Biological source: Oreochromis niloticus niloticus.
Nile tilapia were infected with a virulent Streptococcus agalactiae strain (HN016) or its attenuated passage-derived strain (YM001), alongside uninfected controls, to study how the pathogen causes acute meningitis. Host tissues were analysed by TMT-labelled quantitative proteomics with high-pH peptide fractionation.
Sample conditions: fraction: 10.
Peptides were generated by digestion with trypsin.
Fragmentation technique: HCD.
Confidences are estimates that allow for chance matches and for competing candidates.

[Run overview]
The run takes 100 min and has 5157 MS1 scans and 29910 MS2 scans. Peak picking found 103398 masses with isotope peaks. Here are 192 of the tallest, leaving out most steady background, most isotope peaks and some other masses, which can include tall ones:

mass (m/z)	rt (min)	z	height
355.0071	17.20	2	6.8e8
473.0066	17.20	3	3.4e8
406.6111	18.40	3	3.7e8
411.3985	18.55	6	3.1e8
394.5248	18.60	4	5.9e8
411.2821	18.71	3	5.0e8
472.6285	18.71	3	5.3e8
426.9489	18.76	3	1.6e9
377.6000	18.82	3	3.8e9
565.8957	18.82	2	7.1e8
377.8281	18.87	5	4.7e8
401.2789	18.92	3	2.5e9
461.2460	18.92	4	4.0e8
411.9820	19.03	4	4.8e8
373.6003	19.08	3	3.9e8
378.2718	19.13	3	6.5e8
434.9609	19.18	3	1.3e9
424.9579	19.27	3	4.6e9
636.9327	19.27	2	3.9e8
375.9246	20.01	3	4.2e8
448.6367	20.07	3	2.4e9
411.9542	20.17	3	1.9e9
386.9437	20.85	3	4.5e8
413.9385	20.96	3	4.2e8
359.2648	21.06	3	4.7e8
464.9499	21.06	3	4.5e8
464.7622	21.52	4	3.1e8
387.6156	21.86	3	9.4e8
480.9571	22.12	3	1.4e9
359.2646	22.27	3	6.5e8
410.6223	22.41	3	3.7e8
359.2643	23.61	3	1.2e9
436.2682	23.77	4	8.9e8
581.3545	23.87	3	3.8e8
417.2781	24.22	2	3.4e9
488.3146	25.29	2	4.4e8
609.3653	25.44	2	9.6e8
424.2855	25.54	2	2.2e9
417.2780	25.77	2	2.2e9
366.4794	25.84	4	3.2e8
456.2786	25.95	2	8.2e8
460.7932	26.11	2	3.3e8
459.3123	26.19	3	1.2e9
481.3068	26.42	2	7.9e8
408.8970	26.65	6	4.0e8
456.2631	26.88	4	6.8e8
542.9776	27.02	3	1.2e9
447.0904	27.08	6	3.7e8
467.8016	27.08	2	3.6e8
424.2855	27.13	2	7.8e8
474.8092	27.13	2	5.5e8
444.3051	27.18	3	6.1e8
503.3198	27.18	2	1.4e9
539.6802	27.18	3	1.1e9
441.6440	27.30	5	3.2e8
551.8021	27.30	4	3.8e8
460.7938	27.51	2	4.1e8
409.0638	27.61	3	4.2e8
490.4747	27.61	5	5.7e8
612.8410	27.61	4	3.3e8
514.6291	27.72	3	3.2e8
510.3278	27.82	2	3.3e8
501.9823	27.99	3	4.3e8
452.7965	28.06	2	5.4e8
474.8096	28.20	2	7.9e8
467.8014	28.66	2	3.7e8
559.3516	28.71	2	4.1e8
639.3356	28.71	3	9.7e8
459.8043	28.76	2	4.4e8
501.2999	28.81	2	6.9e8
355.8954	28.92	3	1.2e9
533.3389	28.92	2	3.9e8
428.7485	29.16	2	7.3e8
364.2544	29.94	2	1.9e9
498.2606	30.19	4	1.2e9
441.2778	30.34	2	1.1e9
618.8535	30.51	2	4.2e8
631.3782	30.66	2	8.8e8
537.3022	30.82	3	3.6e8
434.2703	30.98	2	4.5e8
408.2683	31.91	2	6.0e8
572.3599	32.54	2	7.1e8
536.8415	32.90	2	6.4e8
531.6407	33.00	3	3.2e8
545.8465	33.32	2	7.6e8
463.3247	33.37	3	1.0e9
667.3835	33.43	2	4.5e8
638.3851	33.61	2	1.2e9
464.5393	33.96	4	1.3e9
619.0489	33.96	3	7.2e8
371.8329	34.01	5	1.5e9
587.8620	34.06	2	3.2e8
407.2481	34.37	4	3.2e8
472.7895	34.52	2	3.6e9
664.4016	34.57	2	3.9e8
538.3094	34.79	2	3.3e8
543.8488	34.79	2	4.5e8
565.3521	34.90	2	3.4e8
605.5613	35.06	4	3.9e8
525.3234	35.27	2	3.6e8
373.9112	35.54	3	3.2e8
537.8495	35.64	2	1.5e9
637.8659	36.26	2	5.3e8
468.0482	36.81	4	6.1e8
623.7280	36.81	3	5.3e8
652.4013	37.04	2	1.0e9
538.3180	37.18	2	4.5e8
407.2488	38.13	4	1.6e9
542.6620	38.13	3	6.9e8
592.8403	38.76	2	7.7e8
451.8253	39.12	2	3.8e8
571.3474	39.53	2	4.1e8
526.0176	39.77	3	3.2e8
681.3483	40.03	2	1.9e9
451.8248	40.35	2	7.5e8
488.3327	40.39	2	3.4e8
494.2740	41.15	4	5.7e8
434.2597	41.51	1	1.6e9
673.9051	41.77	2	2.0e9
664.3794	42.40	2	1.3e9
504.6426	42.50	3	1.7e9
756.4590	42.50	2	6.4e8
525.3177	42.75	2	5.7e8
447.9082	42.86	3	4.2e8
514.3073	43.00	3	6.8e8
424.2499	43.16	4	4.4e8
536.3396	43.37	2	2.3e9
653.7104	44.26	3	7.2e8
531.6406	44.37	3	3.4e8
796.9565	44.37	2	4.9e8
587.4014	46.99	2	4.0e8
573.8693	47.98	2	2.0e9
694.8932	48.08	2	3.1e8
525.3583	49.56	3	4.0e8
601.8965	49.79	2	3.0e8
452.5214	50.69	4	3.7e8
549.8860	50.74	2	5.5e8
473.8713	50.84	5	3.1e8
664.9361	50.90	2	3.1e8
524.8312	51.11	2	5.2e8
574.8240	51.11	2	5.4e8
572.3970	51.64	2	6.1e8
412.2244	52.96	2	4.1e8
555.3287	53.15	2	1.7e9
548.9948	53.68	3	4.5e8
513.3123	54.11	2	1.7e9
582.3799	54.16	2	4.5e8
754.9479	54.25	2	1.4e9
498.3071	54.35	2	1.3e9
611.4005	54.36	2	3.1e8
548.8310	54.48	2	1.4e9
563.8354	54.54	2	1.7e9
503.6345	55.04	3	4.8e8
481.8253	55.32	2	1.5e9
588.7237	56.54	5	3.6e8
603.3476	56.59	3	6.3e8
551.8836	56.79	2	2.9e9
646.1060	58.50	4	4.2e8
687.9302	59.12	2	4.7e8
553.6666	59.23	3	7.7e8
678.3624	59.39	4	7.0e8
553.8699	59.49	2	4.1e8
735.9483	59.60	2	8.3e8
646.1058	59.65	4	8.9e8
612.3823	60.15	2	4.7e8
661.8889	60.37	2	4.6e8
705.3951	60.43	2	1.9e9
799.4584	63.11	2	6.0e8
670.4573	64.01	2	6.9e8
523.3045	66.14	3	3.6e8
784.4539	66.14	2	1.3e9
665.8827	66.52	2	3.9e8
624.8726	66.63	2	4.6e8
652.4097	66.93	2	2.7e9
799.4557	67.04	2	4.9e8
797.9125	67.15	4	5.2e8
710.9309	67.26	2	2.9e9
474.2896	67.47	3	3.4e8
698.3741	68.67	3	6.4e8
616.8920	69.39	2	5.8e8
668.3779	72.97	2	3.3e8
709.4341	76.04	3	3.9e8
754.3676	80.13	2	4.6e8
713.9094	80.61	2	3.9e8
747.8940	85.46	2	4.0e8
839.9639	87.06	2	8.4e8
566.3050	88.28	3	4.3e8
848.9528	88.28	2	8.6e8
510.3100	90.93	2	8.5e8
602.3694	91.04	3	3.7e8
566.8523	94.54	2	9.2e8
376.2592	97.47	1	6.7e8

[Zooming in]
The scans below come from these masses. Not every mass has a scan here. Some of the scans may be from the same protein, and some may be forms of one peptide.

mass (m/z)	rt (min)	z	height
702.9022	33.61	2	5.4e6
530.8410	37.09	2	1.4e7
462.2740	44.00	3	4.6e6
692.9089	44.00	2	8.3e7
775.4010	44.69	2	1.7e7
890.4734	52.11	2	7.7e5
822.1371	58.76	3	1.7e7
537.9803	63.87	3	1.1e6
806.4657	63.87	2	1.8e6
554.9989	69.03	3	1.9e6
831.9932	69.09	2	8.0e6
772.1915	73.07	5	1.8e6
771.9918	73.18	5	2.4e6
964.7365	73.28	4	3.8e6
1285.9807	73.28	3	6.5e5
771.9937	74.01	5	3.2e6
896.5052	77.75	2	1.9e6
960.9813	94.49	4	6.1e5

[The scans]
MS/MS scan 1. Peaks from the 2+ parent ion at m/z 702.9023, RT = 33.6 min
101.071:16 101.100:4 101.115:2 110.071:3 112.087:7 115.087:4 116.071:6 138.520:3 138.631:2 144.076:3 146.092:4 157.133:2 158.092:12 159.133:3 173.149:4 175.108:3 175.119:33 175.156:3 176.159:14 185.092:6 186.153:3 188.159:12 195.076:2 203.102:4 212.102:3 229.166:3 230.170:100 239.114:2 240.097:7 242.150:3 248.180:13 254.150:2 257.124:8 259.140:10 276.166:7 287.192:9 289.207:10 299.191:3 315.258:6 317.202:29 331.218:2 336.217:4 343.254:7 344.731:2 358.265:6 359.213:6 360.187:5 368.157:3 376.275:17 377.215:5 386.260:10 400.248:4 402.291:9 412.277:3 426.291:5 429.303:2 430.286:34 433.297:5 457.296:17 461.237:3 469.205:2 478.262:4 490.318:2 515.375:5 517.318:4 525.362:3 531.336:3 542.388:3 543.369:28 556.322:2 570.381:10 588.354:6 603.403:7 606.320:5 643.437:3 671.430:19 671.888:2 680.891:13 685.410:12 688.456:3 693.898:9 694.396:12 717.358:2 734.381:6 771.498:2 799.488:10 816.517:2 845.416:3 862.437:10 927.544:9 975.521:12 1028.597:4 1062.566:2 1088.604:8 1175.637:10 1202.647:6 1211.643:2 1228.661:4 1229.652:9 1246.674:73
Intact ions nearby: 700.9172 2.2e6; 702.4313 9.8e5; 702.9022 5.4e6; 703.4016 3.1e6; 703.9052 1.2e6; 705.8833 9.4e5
Candidate sequences:
1. [TMT6plex]-SLLQQQTTTR: 0.99
Protein: a variant or close relative of Keratin 8 (krt8, I3JRI8)
Marked peaks:
| m/z | ion |
|---|---|
| 101.071 | immonium Q |
| 112.087 | immonium R-NH3 |
| 158.092 | y1-NH3 |
| 175.119 | y1 |
| 230.170 | intact tag |
| 259.140 | y2-NH3 |
| 276.166 | y2 |
| 289.207 | a1 |
| 317.202 | b1 |
| 360.187 | y3-NH3 |
| 377.215 | y3 |
| 402.291 | a2 |
| 412.277 | b2-H2O |
| 430.286 | b2 |
| 461.237 | y4-NH3 |
| 478.262 | y4 |
| 515.375 | a3 |
| 525.362 | b3-H2O |
| 543.369 | b3 |
| 606.320 | y5 |
| 643.437 | a4 |
| 671.430 | b4 |
| 693.898 | parent-H2O^2 |
| 694.396 | parent-NH3^2 |
| 717.358 | y6-NH3 |
| 734.381 | y6 |
| 799.488 | b5 |
| 845.416 | y7-NH3 |
| 862.437 | y7 |
| 927.544 | b6 |
| 975.521 | y8 |
| 1028.597 | b7 |
| 1088.604 | y9 |

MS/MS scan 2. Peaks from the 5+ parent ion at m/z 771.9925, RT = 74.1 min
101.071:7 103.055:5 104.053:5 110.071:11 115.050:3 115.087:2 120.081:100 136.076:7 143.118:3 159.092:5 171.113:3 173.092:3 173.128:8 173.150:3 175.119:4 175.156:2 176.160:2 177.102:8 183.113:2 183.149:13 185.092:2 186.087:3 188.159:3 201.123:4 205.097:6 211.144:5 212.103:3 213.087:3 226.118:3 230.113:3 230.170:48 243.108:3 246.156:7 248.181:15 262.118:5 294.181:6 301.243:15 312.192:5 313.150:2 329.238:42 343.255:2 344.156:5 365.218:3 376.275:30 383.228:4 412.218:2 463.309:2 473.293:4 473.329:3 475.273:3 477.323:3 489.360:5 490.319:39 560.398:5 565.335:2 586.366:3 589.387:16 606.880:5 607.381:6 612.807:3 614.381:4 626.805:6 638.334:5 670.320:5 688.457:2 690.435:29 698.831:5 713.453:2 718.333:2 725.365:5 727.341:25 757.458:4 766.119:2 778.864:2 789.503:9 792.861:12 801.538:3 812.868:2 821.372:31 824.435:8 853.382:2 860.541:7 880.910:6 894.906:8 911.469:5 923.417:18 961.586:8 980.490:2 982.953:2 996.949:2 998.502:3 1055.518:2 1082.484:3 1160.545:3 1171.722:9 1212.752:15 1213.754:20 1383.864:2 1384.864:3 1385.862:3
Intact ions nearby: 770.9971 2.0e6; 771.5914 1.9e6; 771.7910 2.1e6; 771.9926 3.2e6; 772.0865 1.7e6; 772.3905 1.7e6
Candidate sequences:
1. [TMT6plex]-SSAYSVSSGM[Oxidation]GGSGGMGFGFGGGLGGQTPITAVTVNK[TMT6plex] at M+1: 0.60
2. [TMT6plex]-SSAYSVSSGMGGSGGM[Oxidation]GFGFGGGLGGQTPITAVTVNK[TMT6plex] at M+1: 0.30
Protein: Keratin 8 (krt8, I3JRI8) (or a close relative)
Marked peaks, assuming the first:
| m/z | ion |
|---|---|
| 101.071 | immonium Q |
| 104.053 | immonium M |
| 120.081 | immonium F |
| 136.076 | immonium Y |
| 230.170 | intact tag |
| 243.108 | int(GGQ) |
| 262.118 | int(GFG) |
| 294.181 | int(TPI-H2O) |
| 312.192 | int(TPI) |
| 344.156 | int(GGQT) |
| 376.275 | y1 |
| 383.228 | int(PITA) |
| 473.293 | y2-NH3 |
| 475.273 | b3 |
| 490.319 | y2 |
| 586.366 | y9^2 |
| 589.387 | y3 |
| 638.334 | b4 |
| 690.435 | y4 |
| 725.365 | b5 |
| 789.503 | y5 |
| 824.435 | b6 |
| 860.541 | y6 |
| 911.469 | b7 |
| 961.586 | y7 |
| 980.490 | b8-H2O |
| 998.502 | b8 |
| 1055.518 | b9 |
| 1171.722 | y9 |

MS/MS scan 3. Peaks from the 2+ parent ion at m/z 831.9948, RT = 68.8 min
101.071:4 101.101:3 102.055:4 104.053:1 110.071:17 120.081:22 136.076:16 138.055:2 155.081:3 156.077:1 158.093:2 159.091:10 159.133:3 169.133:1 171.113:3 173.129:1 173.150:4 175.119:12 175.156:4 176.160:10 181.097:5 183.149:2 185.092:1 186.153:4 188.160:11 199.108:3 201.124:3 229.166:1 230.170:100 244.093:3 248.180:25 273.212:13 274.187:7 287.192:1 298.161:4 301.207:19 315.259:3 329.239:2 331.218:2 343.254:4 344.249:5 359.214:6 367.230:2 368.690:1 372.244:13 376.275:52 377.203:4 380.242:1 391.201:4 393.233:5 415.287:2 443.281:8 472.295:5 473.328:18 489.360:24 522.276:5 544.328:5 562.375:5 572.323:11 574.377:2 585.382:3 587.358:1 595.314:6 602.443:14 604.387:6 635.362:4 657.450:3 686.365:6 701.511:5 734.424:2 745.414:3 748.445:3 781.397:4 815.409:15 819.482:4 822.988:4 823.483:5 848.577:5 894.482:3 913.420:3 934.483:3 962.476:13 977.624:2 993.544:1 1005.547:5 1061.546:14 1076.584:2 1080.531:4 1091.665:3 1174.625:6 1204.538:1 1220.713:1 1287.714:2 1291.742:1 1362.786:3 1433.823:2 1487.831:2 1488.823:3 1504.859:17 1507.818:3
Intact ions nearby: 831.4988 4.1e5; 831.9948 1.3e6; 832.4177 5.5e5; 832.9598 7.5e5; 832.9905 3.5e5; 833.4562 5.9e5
Candidate sequences:
1. [TMT6plex]-AAAENEFVLLK[TMT6plex]: 0.99
Protein: a variant or close relative of Keratin 8 (krt8, I3JRI8)
Marked peaks:
| m/z | ion |
|---|---|
| 102.055 | immonium E |
| 120.081 | immonium F |
| 230.170 | intact tag |
| 273.212 | a1 |
| 301.207 | b1 |
| 344.249 | a2 |
| 372.244 | b2 |
| 376.275 | y1 |
| 415.287 | a3 |
| 443.281 | b3 |
| 489.360 | y2 |
| 544.328 | a4 |
| 572.323 | b4 |
| 602.443 | y3 |
| 686.365 | b5 |
| 701.511 | y4 |
| 815.409 | b6 |
| 822.988 | parent-H2O^2 |
| 823.483 | parent-NH3^2 |
| 848.577 | y5 |
| 934.483 | a7 |
| 962.476 | b7 |
| 977.624 | y6 |
| 1061.546 | b8 |
| 1091.665 | y7 |
| 1174.625 | b9 |
| 1220.713 | y8 |
| 1287.714 | b10 |
| 1291.742 | y9 |
| 1362.786 | y10 |

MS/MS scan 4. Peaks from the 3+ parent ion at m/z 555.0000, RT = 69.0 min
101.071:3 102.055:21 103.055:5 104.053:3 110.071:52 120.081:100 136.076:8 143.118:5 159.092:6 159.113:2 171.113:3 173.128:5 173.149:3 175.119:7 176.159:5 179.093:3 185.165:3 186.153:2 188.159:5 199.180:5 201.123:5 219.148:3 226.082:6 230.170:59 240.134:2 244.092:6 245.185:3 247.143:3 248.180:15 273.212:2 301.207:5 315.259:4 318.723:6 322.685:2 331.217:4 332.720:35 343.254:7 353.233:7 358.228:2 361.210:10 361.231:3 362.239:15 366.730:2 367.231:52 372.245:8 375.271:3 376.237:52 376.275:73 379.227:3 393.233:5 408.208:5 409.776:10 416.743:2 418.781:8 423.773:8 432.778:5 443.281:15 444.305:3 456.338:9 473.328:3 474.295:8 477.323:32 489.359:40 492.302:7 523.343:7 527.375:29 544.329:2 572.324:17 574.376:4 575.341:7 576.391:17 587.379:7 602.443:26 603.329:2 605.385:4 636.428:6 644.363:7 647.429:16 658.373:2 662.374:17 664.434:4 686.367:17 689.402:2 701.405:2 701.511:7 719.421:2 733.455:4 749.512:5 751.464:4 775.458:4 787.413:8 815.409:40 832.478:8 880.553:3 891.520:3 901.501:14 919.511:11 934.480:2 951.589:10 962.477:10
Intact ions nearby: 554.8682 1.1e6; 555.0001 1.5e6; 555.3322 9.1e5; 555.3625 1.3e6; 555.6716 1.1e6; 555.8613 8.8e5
Same neutral mass as scan 3, at another charge and at about the same time. The peaks in common include that scan's b4, b5, b6, b7, y1, y2, y3 and y4.
Candidate sequences:
1. [TMT6plex]-AAAENEFVLLK[TMT6plex]: 0.99
Protein: a variant or close relative of Keratin 8 (krt8, I3JRI8)
Marked peaks:
| m/z | ion |
|---|---|
| 102.055 | immonium E |
| 120.081 | immonium F |
| 230.170 | intact tag |
| 245.185 | y2^2 |
| 273.212 | a1 |
| 301.207 | b1 |
| 372.245 | b2 |
| 376.275 | y1 |
| 443.281 | b3 |
| 489.359 | y2 |
| 544.329 | a4 |
| 572.324 | b4 |
| 602.443 | y3 |
| 658.373 | a5 |
| 686.367 | b5 |
| 701.511 | y4 |
| 787.413 | a6 |
| 815.409 | b6 |
| 934.480 | a7 |
| 962.477 | b7 |
Apparently also in the isolation window: [TMT6plex]-TLMSLGSVAVTK[TMT6plex] (3+, m/z 555.67): b2 444.305, y2 477.323, b3 575.341, y3 576.391, y4 647.429, b4 662.374, b5 775.458, b6 832.478, b7 919.511

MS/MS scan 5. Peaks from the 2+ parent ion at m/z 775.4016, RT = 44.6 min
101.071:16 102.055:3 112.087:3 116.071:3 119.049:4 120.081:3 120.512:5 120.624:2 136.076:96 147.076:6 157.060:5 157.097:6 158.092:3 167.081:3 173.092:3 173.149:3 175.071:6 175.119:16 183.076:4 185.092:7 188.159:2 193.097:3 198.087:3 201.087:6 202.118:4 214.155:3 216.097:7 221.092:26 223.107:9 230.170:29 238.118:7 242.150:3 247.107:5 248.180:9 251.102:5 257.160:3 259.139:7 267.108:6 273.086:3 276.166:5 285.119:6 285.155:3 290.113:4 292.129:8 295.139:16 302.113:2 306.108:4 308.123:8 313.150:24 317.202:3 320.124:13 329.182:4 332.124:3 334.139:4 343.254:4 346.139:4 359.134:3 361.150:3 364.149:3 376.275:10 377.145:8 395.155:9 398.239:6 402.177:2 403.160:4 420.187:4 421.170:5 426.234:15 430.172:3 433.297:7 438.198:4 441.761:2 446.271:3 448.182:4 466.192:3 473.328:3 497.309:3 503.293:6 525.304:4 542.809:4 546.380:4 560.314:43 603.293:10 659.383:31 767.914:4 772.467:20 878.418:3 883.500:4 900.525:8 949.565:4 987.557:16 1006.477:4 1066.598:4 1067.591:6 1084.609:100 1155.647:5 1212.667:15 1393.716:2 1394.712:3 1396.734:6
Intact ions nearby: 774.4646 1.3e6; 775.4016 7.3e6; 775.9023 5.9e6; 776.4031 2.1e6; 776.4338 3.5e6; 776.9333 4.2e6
Candidate sequences:
1. SSYGAPSQLVGGGITR: 0.99
Protein: Keratin 8 (krt8, I3JRI8) (or a close relative)
Marked peaks:
| m/z | ion |
|---|---|
| 101.071 | immonium Q |
| 112.087 | immonium R-NH3 |
| 136.076 | immonium Y |
| 147.076 | a2 |
| 157.060 | b2-H2O |
| 157.097 | int(VG) |
| 158.092 | y1-NH3 |
| 167.081 | int(PS-H2O) |
| 175.071 | b2 |
| 175.119 | y1 |
| 185.092 | int(PS) |
| 193.097 | int(YG-CO) |
| 198.087 | int(SQ-H2O) |
| 214.155 | int(QL-CO) |
| 216.097 | int(SQ) |
| 221.092 | int(YG) |
| 223.107 | int(SY-CO) |
| 242.150 | int(QL) |
| 251.102 | int(SY) |
| 259.139 | y2-NH3 |
| 276.166 | y2 |
| 285.155 | int(GGGI) |
| 290.113 | int(SYG-H2O) |
| 292.129 | int(YGA) |
| 295.139 | int(PSQ-H2O) |
| 308.123 | int(SYG) |
| 313.150 | int(PSQ) |
| 320.124 | b3-H2O |
| 329.182 | int(SQL) |
| 377.145 | b4-H2O |
| 395.155 | b4 |
| 398.239 | int(QLVG) |
| 426.234 | int(PSQL) |
| 438.198 | a5 |
| 441.761 | y9-H2O^2 |
| 446.271 | y4 |
| 448.182 | b5-H2O |
| 466.192 | b5 |
| 503.293 | y5 |
| 525.304 | int(PSQLV) |
| 542.809 | y11^2 |
| 560.314 | y6 |
| 659.383 | y7 |
| 772.467 | y8 |
| 883.500 | y9-NH3 |
| 900.525 | y9 |
| 987.557 | y10 |
| 1066.598 | y11-H2O |
| 1067.591 | y11-NH3 |
| 1084.609 | y11 |
| 1155.647 | y12 |
| 1212.667 | y13 |

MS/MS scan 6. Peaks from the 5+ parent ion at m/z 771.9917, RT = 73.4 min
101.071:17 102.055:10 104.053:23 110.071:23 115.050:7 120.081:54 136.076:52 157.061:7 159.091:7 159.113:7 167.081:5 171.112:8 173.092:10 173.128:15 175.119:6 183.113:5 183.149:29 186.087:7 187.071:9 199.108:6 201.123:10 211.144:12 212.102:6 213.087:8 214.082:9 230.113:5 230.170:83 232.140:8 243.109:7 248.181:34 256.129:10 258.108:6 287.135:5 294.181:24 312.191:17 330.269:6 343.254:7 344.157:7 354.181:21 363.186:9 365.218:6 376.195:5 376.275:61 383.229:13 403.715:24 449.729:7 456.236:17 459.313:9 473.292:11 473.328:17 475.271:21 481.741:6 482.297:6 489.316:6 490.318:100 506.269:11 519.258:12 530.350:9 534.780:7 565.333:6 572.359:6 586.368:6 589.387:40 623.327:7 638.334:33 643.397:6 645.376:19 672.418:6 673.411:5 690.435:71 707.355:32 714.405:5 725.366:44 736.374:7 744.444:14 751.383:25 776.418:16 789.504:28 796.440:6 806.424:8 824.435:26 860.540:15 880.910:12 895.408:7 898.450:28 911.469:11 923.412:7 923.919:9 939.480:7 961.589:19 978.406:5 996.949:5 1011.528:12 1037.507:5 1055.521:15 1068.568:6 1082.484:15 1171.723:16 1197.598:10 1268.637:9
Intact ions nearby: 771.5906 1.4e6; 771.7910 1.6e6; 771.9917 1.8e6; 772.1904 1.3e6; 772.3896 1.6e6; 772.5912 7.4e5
Candidate sequences:
1. [TMT6plex]-SSAYSVSSGM[Oxidation]GGSGGMGFGFGGGLGGQTPITAVTVNK[TMT6plex] at M+1: 0.45
2. [TMT6plex]-SSAYSVSSGMGGSGGM[Oxidation]GFGFGGGLGGQTPITAVTVNK[TMT6plex] at M+1: 0.45
Protein: Keratin 8 (krt8, I3JRI8) (or a close relative)
Marked peaks, assuming the first:
| m/z | ion |
|---|---|
| 101.071 | immonium Q |
| 104.053 | immonium M |
| 115.050 | int(GG) |
| 120.081 | immonium F |
| 136.076 | immonium Y |
| 171.112 | int(GL) |
| 173.092 | int(TA) |
| 173.128 | int(VT-CO) |
| 183.113 | int(VT-H2O) |
| 183.149 | int(PI-CO) |
| 186.087 | int(GQ) |
| 199.108 | int(TP) |
| 201.123 | int(VT) |
| 211.144 | int(PI) |
| 212.102 | int(QT-H2O) |
| 230.113 | int(QT) |
| 230.170 | intact tag |
| 243.109 | int(GGQ) |
| 287.135 | int(GQT) |
| 294.181 | int(TPI-H2O) |
| 312.191 | int(TPI) |
| 344.157 | int(GGQT) |
| 376.275 | y1 |
| 383.229 | int(PITA) |
| 473.292 | y2-NH3 |
| 475.271 | b3 |
| 482.297 | int(PITAV) |
| 490.318 | y2 |
| 572.359 | y3-NH3 |
| 586.368 | y9^2 |
| 589.387 | y3 |
| 638.334 | b4 |
| 672.418 | y4-H2O |
| 673.411 | y4-NH3 |
| 690.435 | y4 |
| 707.355 | b5-H2O |
| 725.366 | b5 |
| 789.504 | y5 |
| 796.440 | a6 |
| 806.424 | b6-H2O |
| 824.435 | b6 |
| 860.540 | y6 |
| 911.469 | b7 |
| 961.589 | y7 |
| 1037.507 | b9-H2O |
| 1055.521 | b9 |
| 1171.723 | y9 |

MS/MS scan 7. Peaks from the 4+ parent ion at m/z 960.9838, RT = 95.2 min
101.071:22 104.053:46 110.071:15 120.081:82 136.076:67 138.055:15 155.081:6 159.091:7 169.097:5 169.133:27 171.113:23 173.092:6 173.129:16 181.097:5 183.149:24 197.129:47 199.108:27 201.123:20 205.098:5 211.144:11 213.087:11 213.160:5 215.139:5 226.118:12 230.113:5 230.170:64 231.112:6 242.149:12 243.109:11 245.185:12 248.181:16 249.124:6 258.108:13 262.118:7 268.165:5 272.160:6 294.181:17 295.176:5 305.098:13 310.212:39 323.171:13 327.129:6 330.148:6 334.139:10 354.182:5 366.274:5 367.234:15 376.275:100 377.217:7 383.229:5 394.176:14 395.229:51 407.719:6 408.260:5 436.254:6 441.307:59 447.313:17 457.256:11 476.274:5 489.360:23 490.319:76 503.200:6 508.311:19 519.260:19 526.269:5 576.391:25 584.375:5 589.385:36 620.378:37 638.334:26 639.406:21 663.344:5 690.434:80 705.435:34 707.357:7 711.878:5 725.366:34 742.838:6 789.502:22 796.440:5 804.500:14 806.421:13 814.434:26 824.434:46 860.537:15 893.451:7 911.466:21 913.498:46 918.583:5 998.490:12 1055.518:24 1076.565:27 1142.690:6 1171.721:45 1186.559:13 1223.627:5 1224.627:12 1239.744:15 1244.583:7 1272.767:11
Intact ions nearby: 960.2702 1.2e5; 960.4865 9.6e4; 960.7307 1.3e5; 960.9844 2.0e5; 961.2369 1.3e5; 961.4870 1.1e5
Candidate sequences:
1. [TMT6plex]-SSAYSVSSGMGGSGGMGFGFGGGLGGQTPITAVTVNK[TMT6plex] at M+2: 0.85
2. another sequence or form: 0.15
Protein: Keratin 8 (krt8, I3JRI8) (or a close relative)
Marked peaks:
| m/z | ion |
|---|---|
| 101.071 | immonium Q |
| 104.053 | immonium M |
| 120.081 | immonium F |
| 136.076 | immonium Y |
| 155.081 | int(TA-H2O) |
| 171.113 | int(GL) |
| 173.092 | int(TA) |
| 173.129 | int(VT-CO) |
| 181.097 | int(TP-H2O) |
| 183.149 | int(PI-CO) |
| 197.129 | int(IT-H2O) |
| 199.108 | int(TP) |
| 201.123 | int(VT) |
| 205.098 | int(GF) |
| 211.144 | int(PI) |
| 215.139 | int(IT) |
| 230.113 | int(QT) |
| 230.170 | intact tag |
| 243.109 | int(GGQ) |
| 262.118 | int(GFG) |
| 272.160 | int(TAV) |
| 376.275 | y1 |
| 383.229 | int(PITA) |
| 457.256 | b3-H2O |
| 490.319 | y2 |
| 589.385 | y3 |
| 638.334 | b4 |
| 690.434 | y4 |
| 707.357 | b5-H2O |
| 725.366 | b5 |
| 789.502 | y5 |
| 796.440 | a6 |
| 806.421 | b6-H2O |
| 824.434 | b6 |
| 860.537 | y6 |
| 893.451 | b7-H2O |
| 911.466 | b7 |
| 998.490 | b8 |
| 1055.518 | b9 |
| 1171.721 | y9 |
| 1186.559 | b10 |
| 1272.767 | y10 |

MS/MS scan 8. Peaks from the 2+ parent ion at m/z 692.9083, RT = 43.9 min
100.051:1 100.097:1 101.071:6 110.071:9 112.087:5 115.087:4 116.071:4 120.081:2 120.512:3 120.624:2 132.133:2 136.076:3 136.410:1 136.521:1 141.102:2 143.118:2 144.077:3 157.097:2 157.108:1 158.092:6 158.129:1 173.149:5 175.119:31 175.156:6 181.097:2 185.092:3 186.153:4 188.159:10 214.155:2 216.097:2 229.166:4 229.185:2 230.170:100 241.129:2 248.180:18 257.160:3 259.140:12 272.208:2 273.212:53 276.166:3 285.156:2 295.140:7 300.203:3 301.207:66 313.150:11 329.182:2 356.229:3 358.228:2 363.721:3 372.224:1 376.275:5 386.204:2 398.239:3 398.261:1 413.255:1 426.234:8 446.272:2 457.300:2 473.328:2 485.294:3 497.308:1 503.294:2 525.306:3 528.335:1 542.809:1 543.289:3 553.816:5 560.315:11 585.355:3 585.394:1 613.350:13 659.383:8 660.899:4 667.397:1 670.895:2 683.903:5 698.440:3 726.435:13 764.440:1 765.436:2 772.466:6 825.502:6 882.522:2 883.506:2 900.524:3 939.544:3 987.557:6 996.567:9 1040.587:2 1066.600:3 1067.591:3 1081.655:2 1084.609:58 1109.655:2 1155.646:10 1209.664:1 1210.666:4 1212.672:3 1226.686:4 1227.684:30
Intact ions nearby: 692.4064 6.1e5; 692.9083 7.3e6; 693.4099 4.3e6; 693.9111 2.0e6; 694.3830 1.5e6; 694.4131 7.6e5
Relative to scan 5, the neutral mass is about 164.99 Da lighter. Recurring here: scan 5's y5, y6, y7, y8, y9, y10, y11 and y11^2. Moved by the same mass: scan 5's b5 to 301.207 (b1 here).
Candidate sequences:
1. [TMT6plex]-APSQLVGGGITR: 0.99
Protein: Keratin 8 (krt8, I3JRI8) (or a close relative)
Marked peaks:
| m/z | ion |
|---|---|
| 101.071 | immonium Q |
| 112.087 | immonium R-NH3 |
| 157.097 | int(VG) |
| 157.108 | y1-H2O |
| 158.092 | y1-NH3 |
| 175.119 | y1 |
| 185.092 | int(PS) |
| 216.097 | int(SQ) |
| 230.170 | intact tag |
| 259.140 | y2-NH3 |
| 273.212 | a1 |
| 276.166 | y2 |
| 285.156 | int(GGGI) |
| 295.140 | int(PSQ-H2O) |
| 301.207 | b1 |
| 313.150 | int(PSQ) |
| 329.182 | int(SQL) |
| 372.224 | y3-NH3 |
| 398.239 | int(QLVG) |
| 398.261 | b2 |
| 426.234 | int(PSQL) |
| 446.272 | y4 |
| 457.300 | a3 |
| 485.294 | b3 |
| 503.294 | y5 |
| 525.306 | int(PSQLV) |
| 542.809 | y11^2 |
| 543.289 | y6-NH3 |
| 560.315 | y6 |
| 585.355 | a4 |
| 613.350 | b4 |
| 659.383 | y7 |
| 683.903 | parent-H2O^2 |
| 698.440 | a5 |
| 726.435 | b5 |
| 772.466 | y8 |
| 825.502 | b6 |
| 882.522 | b7 |
| 883.506 | y9-NH3 |
| 900.524 | y9 |
| 939.544 | b8 |
| 987.557 | y10 |
| 996.567 | b9 |
| 1066.600 | y11-H2O |
| 1067.591 | y11-NH3 |
| 1081.655 | a10 |
| 1084.609 | y11 |
| 1109.655 | b10 |

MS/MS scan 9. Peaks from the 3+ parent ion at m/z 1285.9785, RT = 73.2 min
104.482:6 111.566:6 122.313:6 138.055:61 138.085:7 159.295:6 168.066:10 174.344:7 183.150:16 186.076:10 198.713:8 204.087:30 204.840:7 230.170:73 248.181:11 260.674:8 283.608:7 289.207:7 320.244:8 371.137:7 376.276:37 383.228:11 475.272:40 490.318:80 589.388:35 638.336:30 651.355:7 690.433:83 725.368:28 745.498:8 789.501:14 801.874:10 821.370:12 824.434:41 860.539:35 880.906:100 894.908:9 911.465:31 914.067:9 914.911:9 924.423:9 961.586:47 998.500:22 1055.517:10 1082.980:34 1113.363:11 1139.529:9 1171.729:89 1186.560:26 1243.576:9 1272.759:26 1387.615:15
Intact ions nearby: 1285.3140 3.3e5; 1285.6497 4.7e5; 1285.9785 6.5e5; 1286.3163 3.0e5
Candidate sequences:
1. [TMT6plex]-SSAYSVSSGMGGSGGM[Oxidation]GFGFGGGLGGQTPITAVTVNK[TMT6plex] at M+1: 0.98
Protein: Keratin 8 (krt8, I3JRI8) (or a close relative)
Marked peaks:
| m/z | ion |
|---|---|
| 230.170 | intact tag |
| 289.207 | a1 |
| 376.276 | y1 |
| 383.228 | int(PITA) |
| 475.272 | b3 |
| 490.318 | y2 |
| 589.388 | y3 |
| 638.336 | b4 |
| 690.433 | y4 |
| 725.368 | b5 |
| 789.501 | y5 |
| 824.434 | b6 |
| 860.539 | y6 |
| 911.465 | b7 |
| 961.586 | y7 |
| 998.500 | b8 |
| 1055.517 | b9 |
| 1171.729 | y9 |
| 1186.560 | b10 |
| 1243.576 | b11 |
| 1272.759 | y10 |
| 1387.615 | b13 |

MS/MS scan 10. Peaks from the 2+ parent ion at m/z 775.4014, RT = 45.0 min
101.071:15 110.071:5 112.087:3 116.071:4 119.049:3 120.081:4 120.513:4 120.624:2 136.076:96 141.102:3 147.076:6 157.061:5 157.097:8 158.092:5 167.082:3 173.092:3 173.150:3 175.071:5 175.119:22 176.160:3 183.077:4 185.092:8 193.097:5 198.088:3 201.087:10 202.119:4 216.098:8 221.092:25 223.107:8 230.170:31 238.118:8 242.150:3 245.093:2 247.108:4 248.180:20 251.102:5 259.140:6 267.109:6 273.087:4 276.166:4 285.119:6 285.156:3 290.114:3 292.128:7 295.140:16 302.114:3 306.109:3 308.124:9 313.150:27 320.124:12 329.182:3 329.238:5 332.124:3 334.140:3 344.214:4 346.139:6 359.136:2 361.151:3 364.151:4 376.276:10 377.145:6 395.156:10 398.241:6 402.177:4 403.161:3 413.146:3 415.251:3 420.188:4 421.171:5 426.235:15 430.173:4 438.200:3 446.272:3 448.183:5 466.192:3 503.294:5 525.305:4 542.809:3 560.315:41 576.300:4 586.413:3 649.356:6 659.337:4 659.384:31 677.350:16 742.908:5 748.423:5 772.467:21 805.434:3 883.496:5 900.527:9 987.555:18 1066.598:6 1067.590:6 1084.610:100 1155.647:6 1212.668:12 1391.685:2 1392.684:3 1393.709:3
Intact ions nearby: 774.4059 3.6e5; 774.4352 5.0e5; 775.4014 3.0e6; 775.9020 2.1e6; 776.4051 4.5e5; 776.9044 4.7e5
The same precursor as scan 5 and at about the same time. The peaks in common include that scan's y7, y8, y9, y10, y11, y11^2, y12 and y13.
Candidate sequences:
1. SSYGAPSQLVGGGITR: 0.99
Protein: Keratin 8 (krt8, I3JRI8) (or a close relative)
Marked peaks:
| m/z | ion |
|---|---|
| 101.071 | immonium Q |
| 112.087 | immonium R-NH3 |
| 136.076 | immonium Y |
| 147.076 | a2 |
| 157.061 | b2-H2O |
| 157.097 | int(VG) |
| 158.092 | y1-NH3 |
| 167.082 | int(PS-H2O) |
| 175.071 | b2 |
| 175.119 | y1 |
| 185.092 | int(PS) |
| 193.097 | int(YG-CO) |
| 198.088 | int(SQ-H2O) |
| 216.098 | int(SQ) |
| 221.092 | int(YG) |
| 223.107 | int(SY-CO) |
| 242.150 | int(QL) |
| 251.102 | int(SY) |
| 259.140 | y2-NH3 |
| 276.166 | y2 |
| 285.156 | int(GGGI) |
| 290.114 | int(SYG-H2O) |
| 292.128 | int(YGA) |
| 295.140 | int(PSQ-H2O) |
| 308.124 | int(SYG) |
| 313.150 | int(PSQ) |
| 320.124 | b3-H2O |
| 329.182 | int(SQL) |
| 377.145 | b4-H2O |
| 395.156 | b4 |
| 398.241 | int(QLVG) |
| 426.235 | int(PSQL) |
| 438.200 | a5 |
| 446.272 | y4 |
| 448.183 | b5-H2O |
| 466.192 | b5 |
| 503.294 | y5 |
| 525.305 | int(PSQLV) |
| 542.809 | y11^2 |
| 560.315 | y6 |
| 659.384 | y7 |
| 772.467 | y8 |
| 883.496 | y9-NH3 |
| 900.527 | y9 |
| 987.555 | y10 |
| 1066.598 | y11-H2O |
| 1067.590 | y11-NH3 |
| 1084.610 | y11 |
| 1155.647 | y12 |
| 1212.668 | y13 |

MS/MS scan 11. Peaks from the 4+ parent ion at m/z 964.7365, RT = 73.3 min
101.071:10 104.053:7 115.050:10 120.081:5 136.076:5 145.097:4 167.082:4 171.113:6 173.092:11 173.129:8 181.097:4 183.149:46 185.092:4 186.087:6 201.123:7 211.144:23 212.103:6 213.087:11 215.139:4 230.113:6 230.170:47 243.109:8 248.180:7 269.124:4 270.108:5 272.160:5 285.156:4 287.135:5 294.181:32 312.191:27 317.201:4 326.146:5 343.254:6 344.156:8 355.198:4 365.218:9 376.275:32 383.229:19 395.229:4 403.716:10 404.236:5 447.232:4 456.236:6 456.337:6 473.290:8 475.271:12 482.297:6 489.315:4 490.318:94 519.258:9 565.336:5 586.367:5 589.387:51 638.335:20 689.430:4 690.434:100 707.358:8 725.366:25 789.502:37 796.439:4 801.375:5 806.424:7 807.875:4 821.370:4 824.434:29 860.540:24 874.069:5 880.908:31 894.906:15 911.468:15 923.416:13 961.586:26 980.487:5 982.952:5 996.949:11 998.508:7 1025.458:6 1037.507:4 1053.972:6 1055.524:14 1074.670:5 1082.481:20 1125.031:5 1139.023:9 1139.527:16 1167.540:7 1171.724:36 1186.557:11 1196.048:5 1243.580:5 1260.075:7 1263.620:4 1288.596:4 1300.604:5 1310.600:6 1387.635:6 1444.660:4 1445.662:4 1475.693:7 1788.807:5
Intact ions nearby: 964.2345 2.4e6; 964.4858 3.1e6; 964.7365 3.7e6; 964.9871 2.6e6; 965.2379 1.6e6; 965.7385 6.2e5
Candidate sequences:
1. [TMT6plex]-SSAYSVSSGMGGSGGM[Oxidation]GFGFGGGLGGQTPITAVTVNK[TMT6plex] at M+1: 0.98
Protein: Keratin 8 (krt8, I3JRI8) (or a close relative)
Marked peaks:
| m/z | ion |
|---|---|
| 101.071 | immonium Q |
| 104.053 | immonium M |
| 115.050 | int(GG) |
| 120.081 | immonium F |
| 136.076 | immonium Y |
| 145.097 | int(TA-CO) |
| 171.113 | int(GL) |
| 173.092 | int(TA) |
| 173.129 | int(VT-CO) |
| 183.149 | int(PI-CO) |
| 186.087 | int(GQ) |
| 201.123 | int(VT) |
| 211.144 | int(PI) |
| 212.103 | int(QT-H2O) |
| 215.139 | int(IT) |
| 230.113 | int(QT) |
| 230.170 | intact tag |
| 243.109 | int(GGQ) |
| 269.124 | int(GQT-H2O) |
| 272.160 | int(TAV) |
| 285.156 | int(GGGL) |
| 287.135 | int(GQT) |
| 294.181 | int(TPI-H2O) |
| 312.191 | int(TPI) |
| 317.201 | b1 |
| 344.156 | int(GGQT) |
| 376.275 | y1 |
| 383.229 | int(PITA) |
| 404.236 | b2 |
| 473.290 | y2-NH3 |
| 475.271 | b3 |
| 482.297 | int(PITAV) |
| 490.318 | y2 |
| 586.367 | y9^2 |
| 589.387 | y3 |
| 638.335 | b4 |
| 690.434 | y4 |
| 707.358 | b5-H2O |
| 725.366 | b5 |
| 789.502 | y5 |
| 796.439 | a6 |
| 806.424 | b6-H2O |
| 824.434 | b6 |
| 860.540 | y6 |
| 911.468 | b7 |
| 961.586 | y7 |
| 980.487 | b8-H2O |
| 1037.507 | b9-H2O |
| 1055.524 | b9 |
| 1074.670 | y8 |
| 1171.724 | y9 |
| 1186.557 | b10 |
| 1243.580 | b11 |
| 1300.604 | b12 |
| 1387.635 | b13 |
| 1444.660 | b14 |
| 1445.662 | b14 13C |
| 1788.807 | b18-CH4SO |

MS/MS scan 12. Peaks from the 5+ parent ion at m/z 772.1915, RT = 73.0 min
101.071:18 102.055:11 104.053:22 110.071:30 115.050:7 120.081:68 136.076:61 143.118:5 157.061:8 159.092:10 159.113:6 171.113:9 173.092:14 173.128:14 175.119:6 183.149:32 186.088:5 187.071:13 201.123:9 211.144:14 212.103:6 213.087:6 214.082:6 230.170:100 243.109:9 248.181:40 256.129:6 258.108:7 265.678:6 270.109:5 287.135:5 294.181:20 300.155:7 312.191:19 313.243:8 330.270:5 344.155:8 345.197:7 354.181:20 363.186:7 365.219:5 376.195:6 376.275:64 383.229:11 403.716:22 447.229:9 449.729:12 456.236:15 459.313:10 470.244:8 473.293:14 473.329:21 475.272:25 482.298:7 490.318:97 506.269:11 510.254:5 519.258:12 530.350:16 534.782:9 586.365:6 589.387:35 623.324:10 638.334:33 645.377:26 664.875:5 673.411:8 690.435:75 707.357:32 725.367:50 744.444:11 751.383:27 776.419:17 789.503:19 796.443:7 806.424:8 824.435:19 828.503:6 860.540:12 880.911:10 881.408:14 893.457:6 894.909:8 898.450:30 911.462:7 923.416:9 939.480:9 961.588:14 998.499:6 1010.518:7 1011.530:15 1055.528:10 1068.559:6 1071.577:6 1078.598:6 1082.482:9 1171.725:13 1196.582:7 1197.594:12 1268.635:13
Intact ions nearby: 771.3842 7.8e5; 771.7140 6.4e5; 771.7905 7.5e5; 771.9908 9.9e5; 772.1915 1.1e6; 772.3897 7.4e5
Candidate sequences:
1. [TMT6plex]-SSAYSVSSGM[Oxidation]GGSGGMGFGFGGGLGGQTPITAVTVNK[TMT6plex] at M+2: 0.55
2. [TMT6plex]-SSAYSVSSGMGGSGGM[Oxidation]GFGFGGGLGGQTPITAVTVNK[TMT6plex] at M+2: 0.35
Protein: Keratin 8 (krt8, I3JRI8) (or a close relative)
Marked peaks, assuming the first:
| m/z | ion |
|---|---|
| 101.071 | immonium Q |
| 104.053 | immonium M |
| 115.050 | int(GG) |
| 120.081 | immonium F |
| 136.076 | immonium Y |
| 143.118 | int(GL-CO) |
| 171.113 | int(GL) |
| 173.092 | int(TA) |
| 173.128 | int(VT-CO) |
| 183.149 | int(PI-CO) |
| 186.088 | int(GQ) |
| 201.123 | int(VT) |
| 211.144 | int(PI) |
| 230.170 | intact tag |
| 243.109 | int(GGQ) |
| 287.135 | int(GQT) |
| 294.181 | int(TPI-H2O) |
| 312.191 | int(TPI) |
| 344.155 | int(GGQT) |
| 376.275 | y1 |
| 383.229 | int(PITA) |
| 473.293 | y2-NH3 |
| 475.272 | b3 |
| 482.298 | int(PITAV) |
| 490.318 | y2 |
| 586.365 | y9^2 |
| 589.387 | y3 |
| 638.334 | b4 |
| 673.411 | y4-NH3 |
| 690.435 | y4 |
| 707.357 | b5-H2O |
| 725.367 | b5 |
| 789.503 | y5 |
| 796.443 | a6 |
| 806.424 | b6-H2O |
| 824.435 | b6 |
| 860.540 | y6 |
| 893.457 | b7-H2O |
| 911.462 | b7 |
| 961.588 | y7 |
| 998.499 | b8 |
| 1055.528 | b9 |
| 1171.725 | y9 |

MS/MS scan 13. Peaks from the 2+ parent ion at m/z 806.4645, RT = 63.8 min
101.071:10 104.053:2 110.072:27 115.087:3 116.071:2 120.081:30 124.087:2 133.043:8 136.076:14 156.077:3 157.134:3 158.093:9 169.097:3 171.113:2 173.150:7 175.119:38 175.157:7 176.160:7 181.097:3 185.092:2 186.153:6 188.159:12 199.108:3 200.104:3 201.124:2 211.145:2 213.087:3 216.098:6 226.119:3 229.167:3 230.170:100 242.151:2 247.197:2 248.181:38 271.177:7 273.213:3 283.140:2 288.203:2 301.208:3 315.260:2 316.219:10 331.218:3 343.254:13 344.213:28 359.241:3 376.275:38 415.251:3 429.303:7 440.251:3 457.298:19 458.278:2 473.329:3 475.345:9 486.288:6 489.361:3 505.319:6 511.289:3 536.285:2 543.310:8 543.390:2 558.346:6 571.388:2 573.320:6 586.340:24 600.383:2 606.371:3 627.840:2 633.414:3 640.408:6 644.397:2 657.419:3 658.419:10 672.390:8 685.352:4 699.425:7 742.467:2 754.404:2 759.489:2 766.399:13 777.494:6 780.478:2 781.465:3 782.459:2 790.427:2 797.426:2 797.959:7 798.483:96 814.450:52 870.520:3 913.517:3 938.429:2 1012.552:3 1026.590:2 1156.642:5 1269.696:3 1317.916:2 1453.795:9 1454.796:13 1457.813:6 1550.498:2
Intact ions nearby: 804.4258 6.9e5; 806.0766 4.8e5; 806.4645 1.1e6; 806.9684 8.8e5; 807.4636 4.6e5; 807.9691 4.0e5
Candidate sequences:
1. [TMT6plex]-NLEIDPTIQAIR: 0.99
Protein: a variant or close relative of Keratin 8 (krt8, I3JRI8)
Marked peaks:
| m/z | ion |
|---|---|
| 101.071 | immonium Q |
| 158.093 | y1-NH3 |
| 175.119 | y1 |
| 230.170 | intact tag |
| 271.177 | y2-NH3 |
| 288.203 | y2 |
| 316.219 | a1 |
| 344.213 | b1 |
| 359.241 | y3 |
| 429.303 | a2 |
| 440.251 | int(PTIQ) |
| 457.298 | b2 |
| 511.289 | int(PTIQA) |
| 558.346 | a3 |
| 586.340 | b3 |
| 600.383 | y5 |
| 699.425 | b4 |
| 780.478 | y7-H2O |
| 797.426 | b5-NH3 |
| 797.959 | parent-NH3^2 |
| 798.483 | y7 |
| 814.450 | b5 |
| 913.517 | y8 |
| 1012.552 | b7 |
| 1026.590 | y9 |

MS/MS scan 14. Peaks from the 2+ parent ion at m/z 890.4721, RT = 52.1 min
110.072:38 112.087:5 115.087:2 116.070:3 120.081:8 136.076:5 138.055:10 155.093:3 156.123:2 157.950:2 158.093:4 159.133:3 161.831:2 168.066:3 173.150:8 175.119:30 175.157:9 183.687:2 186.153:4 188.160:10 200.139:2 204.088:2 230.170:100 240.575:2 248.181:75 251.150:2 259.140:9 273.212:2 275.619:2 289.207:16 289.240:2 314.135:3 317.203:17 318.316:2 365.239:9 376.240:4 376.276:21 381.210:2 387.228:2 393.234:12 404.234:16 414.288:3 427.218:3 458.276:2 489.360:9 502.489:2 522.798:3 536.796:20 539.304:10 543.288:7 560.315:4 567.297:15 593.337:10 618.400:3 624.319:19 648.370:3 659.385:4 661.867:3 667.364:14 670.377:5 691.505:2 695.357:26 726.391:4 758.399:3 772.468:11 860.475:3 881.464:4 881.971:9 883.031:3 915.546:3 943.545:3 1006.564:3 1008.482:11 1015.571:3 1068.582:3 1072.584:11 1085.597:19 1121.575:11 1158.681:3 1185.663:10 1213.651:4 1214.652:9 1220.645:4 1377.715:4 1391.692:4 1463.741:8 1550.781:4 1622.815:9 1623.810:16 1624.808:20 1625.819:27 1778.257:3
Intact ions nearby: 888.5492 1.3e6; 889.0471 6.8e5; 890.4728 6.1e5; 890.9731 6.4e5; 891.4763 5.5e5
Relative to scan 5, the neutral mass is about 230.14 Da heavier. Shared peaks include that scan's y1, y6, y7 and y8.
Candidate sequences:
1. [TMT6plex]-SSYGAPSQ[Deamidated]LVGGGITR: 0.95
Protein: Keratin 8 (krt8, I3JRI8) (or a close relative)
Marked peaks:
| m/z | ion |
|---|---|
| 112.087 | immonium R-NH3 |
| 136.076 | immonium Y |
| 158.093 | y1-NH3 |
| 175.119 | y1 |
| 230.170 | intact tag |
| 259.140 | y2-NH3 |
| 289.207 | a1 |
| 314.135 | int(PSQ[Deamidated]) |
| 317.203 | b1 |
| 376.240 | a2 |
| 404.234 | b2 |
| 427.218 | int(PSQ[Deamidated]L) |
| 539.304 | a3 |
| 543.288 | y6-NH3 |
| 560.315 | y6 |
| 567.297 | b3 |
| 624.319 | b4 |
| 659.385 | y7 |
| 667.364 | a5 |
| 695.357 | b5 |
| 772.468 | y8 |
| 881.464 | parent-H2O^2 |
| 881.971 | parent-NH3^2 |
| 1008.482 | b8 |
| 1085.597 | y11 |
| 1121.575 | b9 |
| 1213.651 | y13 |
| 1220.645 | b10 |
| 1391.692 | b13 |
| 1463.741 | y15 |

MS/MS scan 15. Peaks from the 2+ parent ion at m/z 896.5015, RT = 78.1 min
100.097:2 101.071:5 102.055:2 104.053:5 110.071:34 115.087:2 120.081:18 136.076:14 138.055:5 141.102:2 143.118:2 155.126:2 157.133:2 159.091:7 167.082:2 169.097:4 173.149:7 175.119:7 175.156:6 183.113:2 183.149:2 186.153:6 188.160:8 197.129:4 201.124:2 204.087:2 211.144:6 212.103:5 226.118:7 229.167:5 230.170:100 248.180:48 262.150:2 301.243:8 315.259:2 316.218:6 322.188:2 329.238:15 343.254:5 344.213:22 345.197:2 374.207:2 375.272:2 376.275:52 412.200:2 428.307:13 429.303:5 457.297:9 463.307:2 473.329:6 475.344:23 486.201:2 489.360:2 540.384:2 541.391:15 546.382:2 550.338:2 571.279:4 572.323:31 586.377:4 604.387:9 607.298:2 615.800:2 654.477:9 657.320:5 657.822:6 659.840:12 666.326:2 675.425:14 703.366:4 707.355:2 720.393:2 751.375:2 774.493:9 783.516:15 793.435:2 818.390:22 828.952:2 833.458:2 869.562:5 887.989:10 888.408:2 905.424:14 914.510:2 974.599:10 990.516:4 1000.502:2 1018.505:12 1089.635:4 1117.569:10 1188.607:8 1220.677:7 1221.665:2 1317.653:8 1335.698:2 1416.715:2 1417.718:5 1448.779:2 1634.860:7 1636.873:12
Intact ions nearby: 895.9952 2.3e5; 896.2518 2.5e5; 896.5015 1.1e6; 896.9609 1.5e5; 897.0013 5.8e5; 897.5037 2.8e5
Candidate sequences:
1. [TMT6plex]-NLDMDSIVAEVK[TMT6plex]: 0.99
Protein: a variant or close relative of Keratin 8 (krt8, I3JRI8)
Marked peaks:
| m/z | ion |
|---|---|
| 102.055 | immonium E |
| 104.053 | immonium M |
| 230.170 | intact tag |
| 316.218 | a1 |
| 344.213 | b1 |
| 376.275 | y1 |
| 429.303 | a2 |
| 457.297 | b2 |
| 475.344 | y2 |
| 572.323 | b3 |
| 586.377 | y3-H2O |
| 604.387 | y3 |
| 659.840 | y10-NH3^2 |
| 675.425 | y4 |
| 703.366 | b4 |
| 774.493 | y5 |
| 818.390 | b5 |
| 869.562 | y6-H2O |
| 887.989 | parent-NH3^2 |
| 905.424 | b6 |
| 974.599 | y7 |
| 990.516 | a7 |
| 1000.502 | b7-H2O |
| 1018.505 | b7 |
| 1089.635 | y8 |
| 1117.569 | b8 |
| 1188.607 | b9 |
| 1220.677 | y9 |
| 1317.653 | b10 |
| 1335.698 | y10 |
| 1416.715 | b11 |
| 1448.779 | y11 |

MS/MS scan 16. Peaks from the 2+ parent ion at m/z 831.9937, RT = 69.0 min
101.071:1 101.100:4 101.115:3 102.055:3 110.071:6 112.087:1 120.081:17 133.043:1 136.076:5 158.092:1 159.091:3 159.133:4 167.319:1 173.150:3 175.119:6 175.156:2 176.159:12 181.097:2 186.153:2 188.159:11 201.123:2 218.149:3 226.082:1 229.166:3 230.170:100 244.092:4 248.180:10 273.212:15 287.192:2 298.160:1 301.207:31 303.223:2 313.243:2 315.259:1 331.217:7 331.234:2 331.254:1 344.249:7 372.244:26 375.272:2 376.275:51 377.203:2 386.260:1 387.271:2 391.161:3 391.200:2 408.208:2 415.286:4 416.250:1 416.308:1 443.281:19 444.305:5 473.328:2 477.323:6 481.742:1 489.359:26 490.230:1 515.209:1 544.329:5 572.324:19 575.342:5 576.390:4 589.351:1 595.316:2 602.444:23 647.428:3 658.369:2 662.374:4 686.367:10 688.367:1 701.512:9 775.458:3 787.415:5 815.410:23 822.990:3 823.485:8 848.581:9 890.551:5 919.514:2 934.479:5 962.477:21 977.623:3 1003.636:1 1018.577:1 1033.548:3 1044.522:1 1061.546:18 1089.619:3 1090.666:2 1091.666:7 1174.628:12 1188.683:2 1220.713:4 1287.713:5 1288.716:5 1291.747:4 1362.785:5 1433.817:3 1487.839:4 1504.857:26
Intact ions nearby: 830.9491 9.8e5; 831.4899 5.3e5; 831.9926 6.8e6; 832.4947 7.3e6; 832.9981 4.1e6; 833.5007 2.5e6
Same precursor as scan 3 and at about the same time. Recurring here: that scan's y3, y4, y5, y6, y7, y8, y9 and y10.
Candidate sequences:
1. [TMT6plex]-AAAENEFVLLK[TMT6plex]: 0.99
Protein: a variant or close relative of Keratin 8 (krt8, I3JRI8)
Marked peaks:
| m/z | ion |
|---|---|
| 102.055 | immonium E |
| 120.081 | immonium F |
| 226.082 | int(EN-H2O) |
| 230.170 | intact tag |
| 244.092 | int(EN) |
| 273.212 | a1 |
| 301.207 | b1 |
| 344.249 | a2 |
| 372.244 | b2 |
| 376.275 | y1 |
| 391.161 | int(NEF) |
| 415.286 | a3 |
| 443.281 | b3 |
| 489.359 | y2 |
| 490.230 | int(NEFV) |
| 544.329 | a4 |
| 572.324 | b4 |
| 602.444 | y3 |
| 658.369 | a5 |
| 686.367 | b5 |
| 701.512 | y4 |
| 787.415 | a6 |
| 815.410 | b6 |
| 822.990 | parent-H2O^2 |
| 823.485 | parent-NH3^2 |
| 848.581 | y5 |
| 934.479 | a7 |
| 962.477 | b7 |
| 977.623 | y6 |
| 1033.548 | a8 |
| 1044.522 | b8-NH3 |
| 1061.546 | b8 |
| 1091.666 | y7 |
| 1174.628 | b9 |
| 1220.713 | y8 |
| 1287.713 | b10 |
| 1288.716 | b10 13C |
| 1291.747 | y9 |
| 1362.785 | y10 |

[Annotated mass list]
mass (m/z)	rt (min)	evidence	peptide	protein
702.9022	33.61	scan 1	[TMT6plex]-SLLQQQTTTR	a variant or close relative of krt8
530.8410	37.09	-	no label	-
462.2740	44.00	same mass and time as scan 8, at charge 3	[TMT6plex]-APSQLVGGGITR	krt8 (or a close relative)
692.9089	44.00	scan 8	[TMT6plex]-APSQLVGGGITR	krt8 (or a close relative)
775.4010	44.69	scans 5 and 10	SSYGAPSQLVGGGITR	krt8 (or a close relative)
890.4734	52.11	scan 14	[TMT6plex]-SSYGAPSQ[Deamidated]LVGGGITR	krt8 (or a close relative)
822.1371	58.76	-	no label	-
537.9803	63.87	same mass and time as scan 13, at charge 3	[TMT6plex]-NLEIDPTIQAIR	a variant or close relative of krt8
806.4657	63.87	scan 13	[TMT6plex]-NLEIDPTIQAIR	a variant or close relative of krt8
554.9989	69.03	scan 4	[TMT6plex]-AAAENEFVLLK[TMT6plex]	a variant or close relative of krt8
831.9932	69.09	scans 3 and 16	[TMT6plex]-AAAENEFVLLK[TMT6plex]	a variant or close relative of krt8
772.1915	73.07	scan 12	[TMT6plex]-SSAYSVSSGM[Oxidation]GGSGGMGFGFGGGLGGQTPITAVTVNK[TMT6plex] at M+2 (site uncertain)	krt8 (or a close relative)
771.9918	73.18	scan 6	[TMT6plex]-SSAYSVSSGM[Oxidation]GGSGGMGFGFGGGLGGQTPITAVTVNK[TMT6plex] at M+1 (site uncertain)	krt8 (or a close relative)
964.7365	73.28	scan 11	[TMT6plex]-SSAYSVSSGMGGSGGM[Oxidation]GFGFGGGLGGQTPITAVTVNK[TMT6plex] at M+1	krt8 (or a close relative)
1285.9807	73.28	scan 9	[TMT6plex]-SSAYSVSSGMGGSGGM[Oxidation]GFGFGGGLGGQTPITAVTVNK[TMT6plex] at M+1	krt8 (or a close relative)
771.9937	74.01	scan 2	[TMT6plex]-SSAYSVSSGM[Oxidation]GGSGGMGFGFGGGLGGQTPITAVTVNK[TMT6plex] at M+1 (site uncertain)	krt8 (or a close relative)
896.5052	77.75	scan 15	[TMT6plex]-NLDMDSIVAEVK[TMT6plex]	a variant or close relative of krt8
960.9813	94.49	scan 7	[TMT6plex]-SSAYSVSSGMGGSGGMGFGFGGGLGGQTPITAVTVNK[TMT6plex] at M+2	krt8 (or a close relative)

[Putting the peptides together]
- Scans 1, 2, 3, 4, 5, 6, 7, 8, 9, 10, 11, 12, 13, 14, 15 and 16: 7 peptides of Keratin 8 (krt8, I3JRI8) or of its close relatives.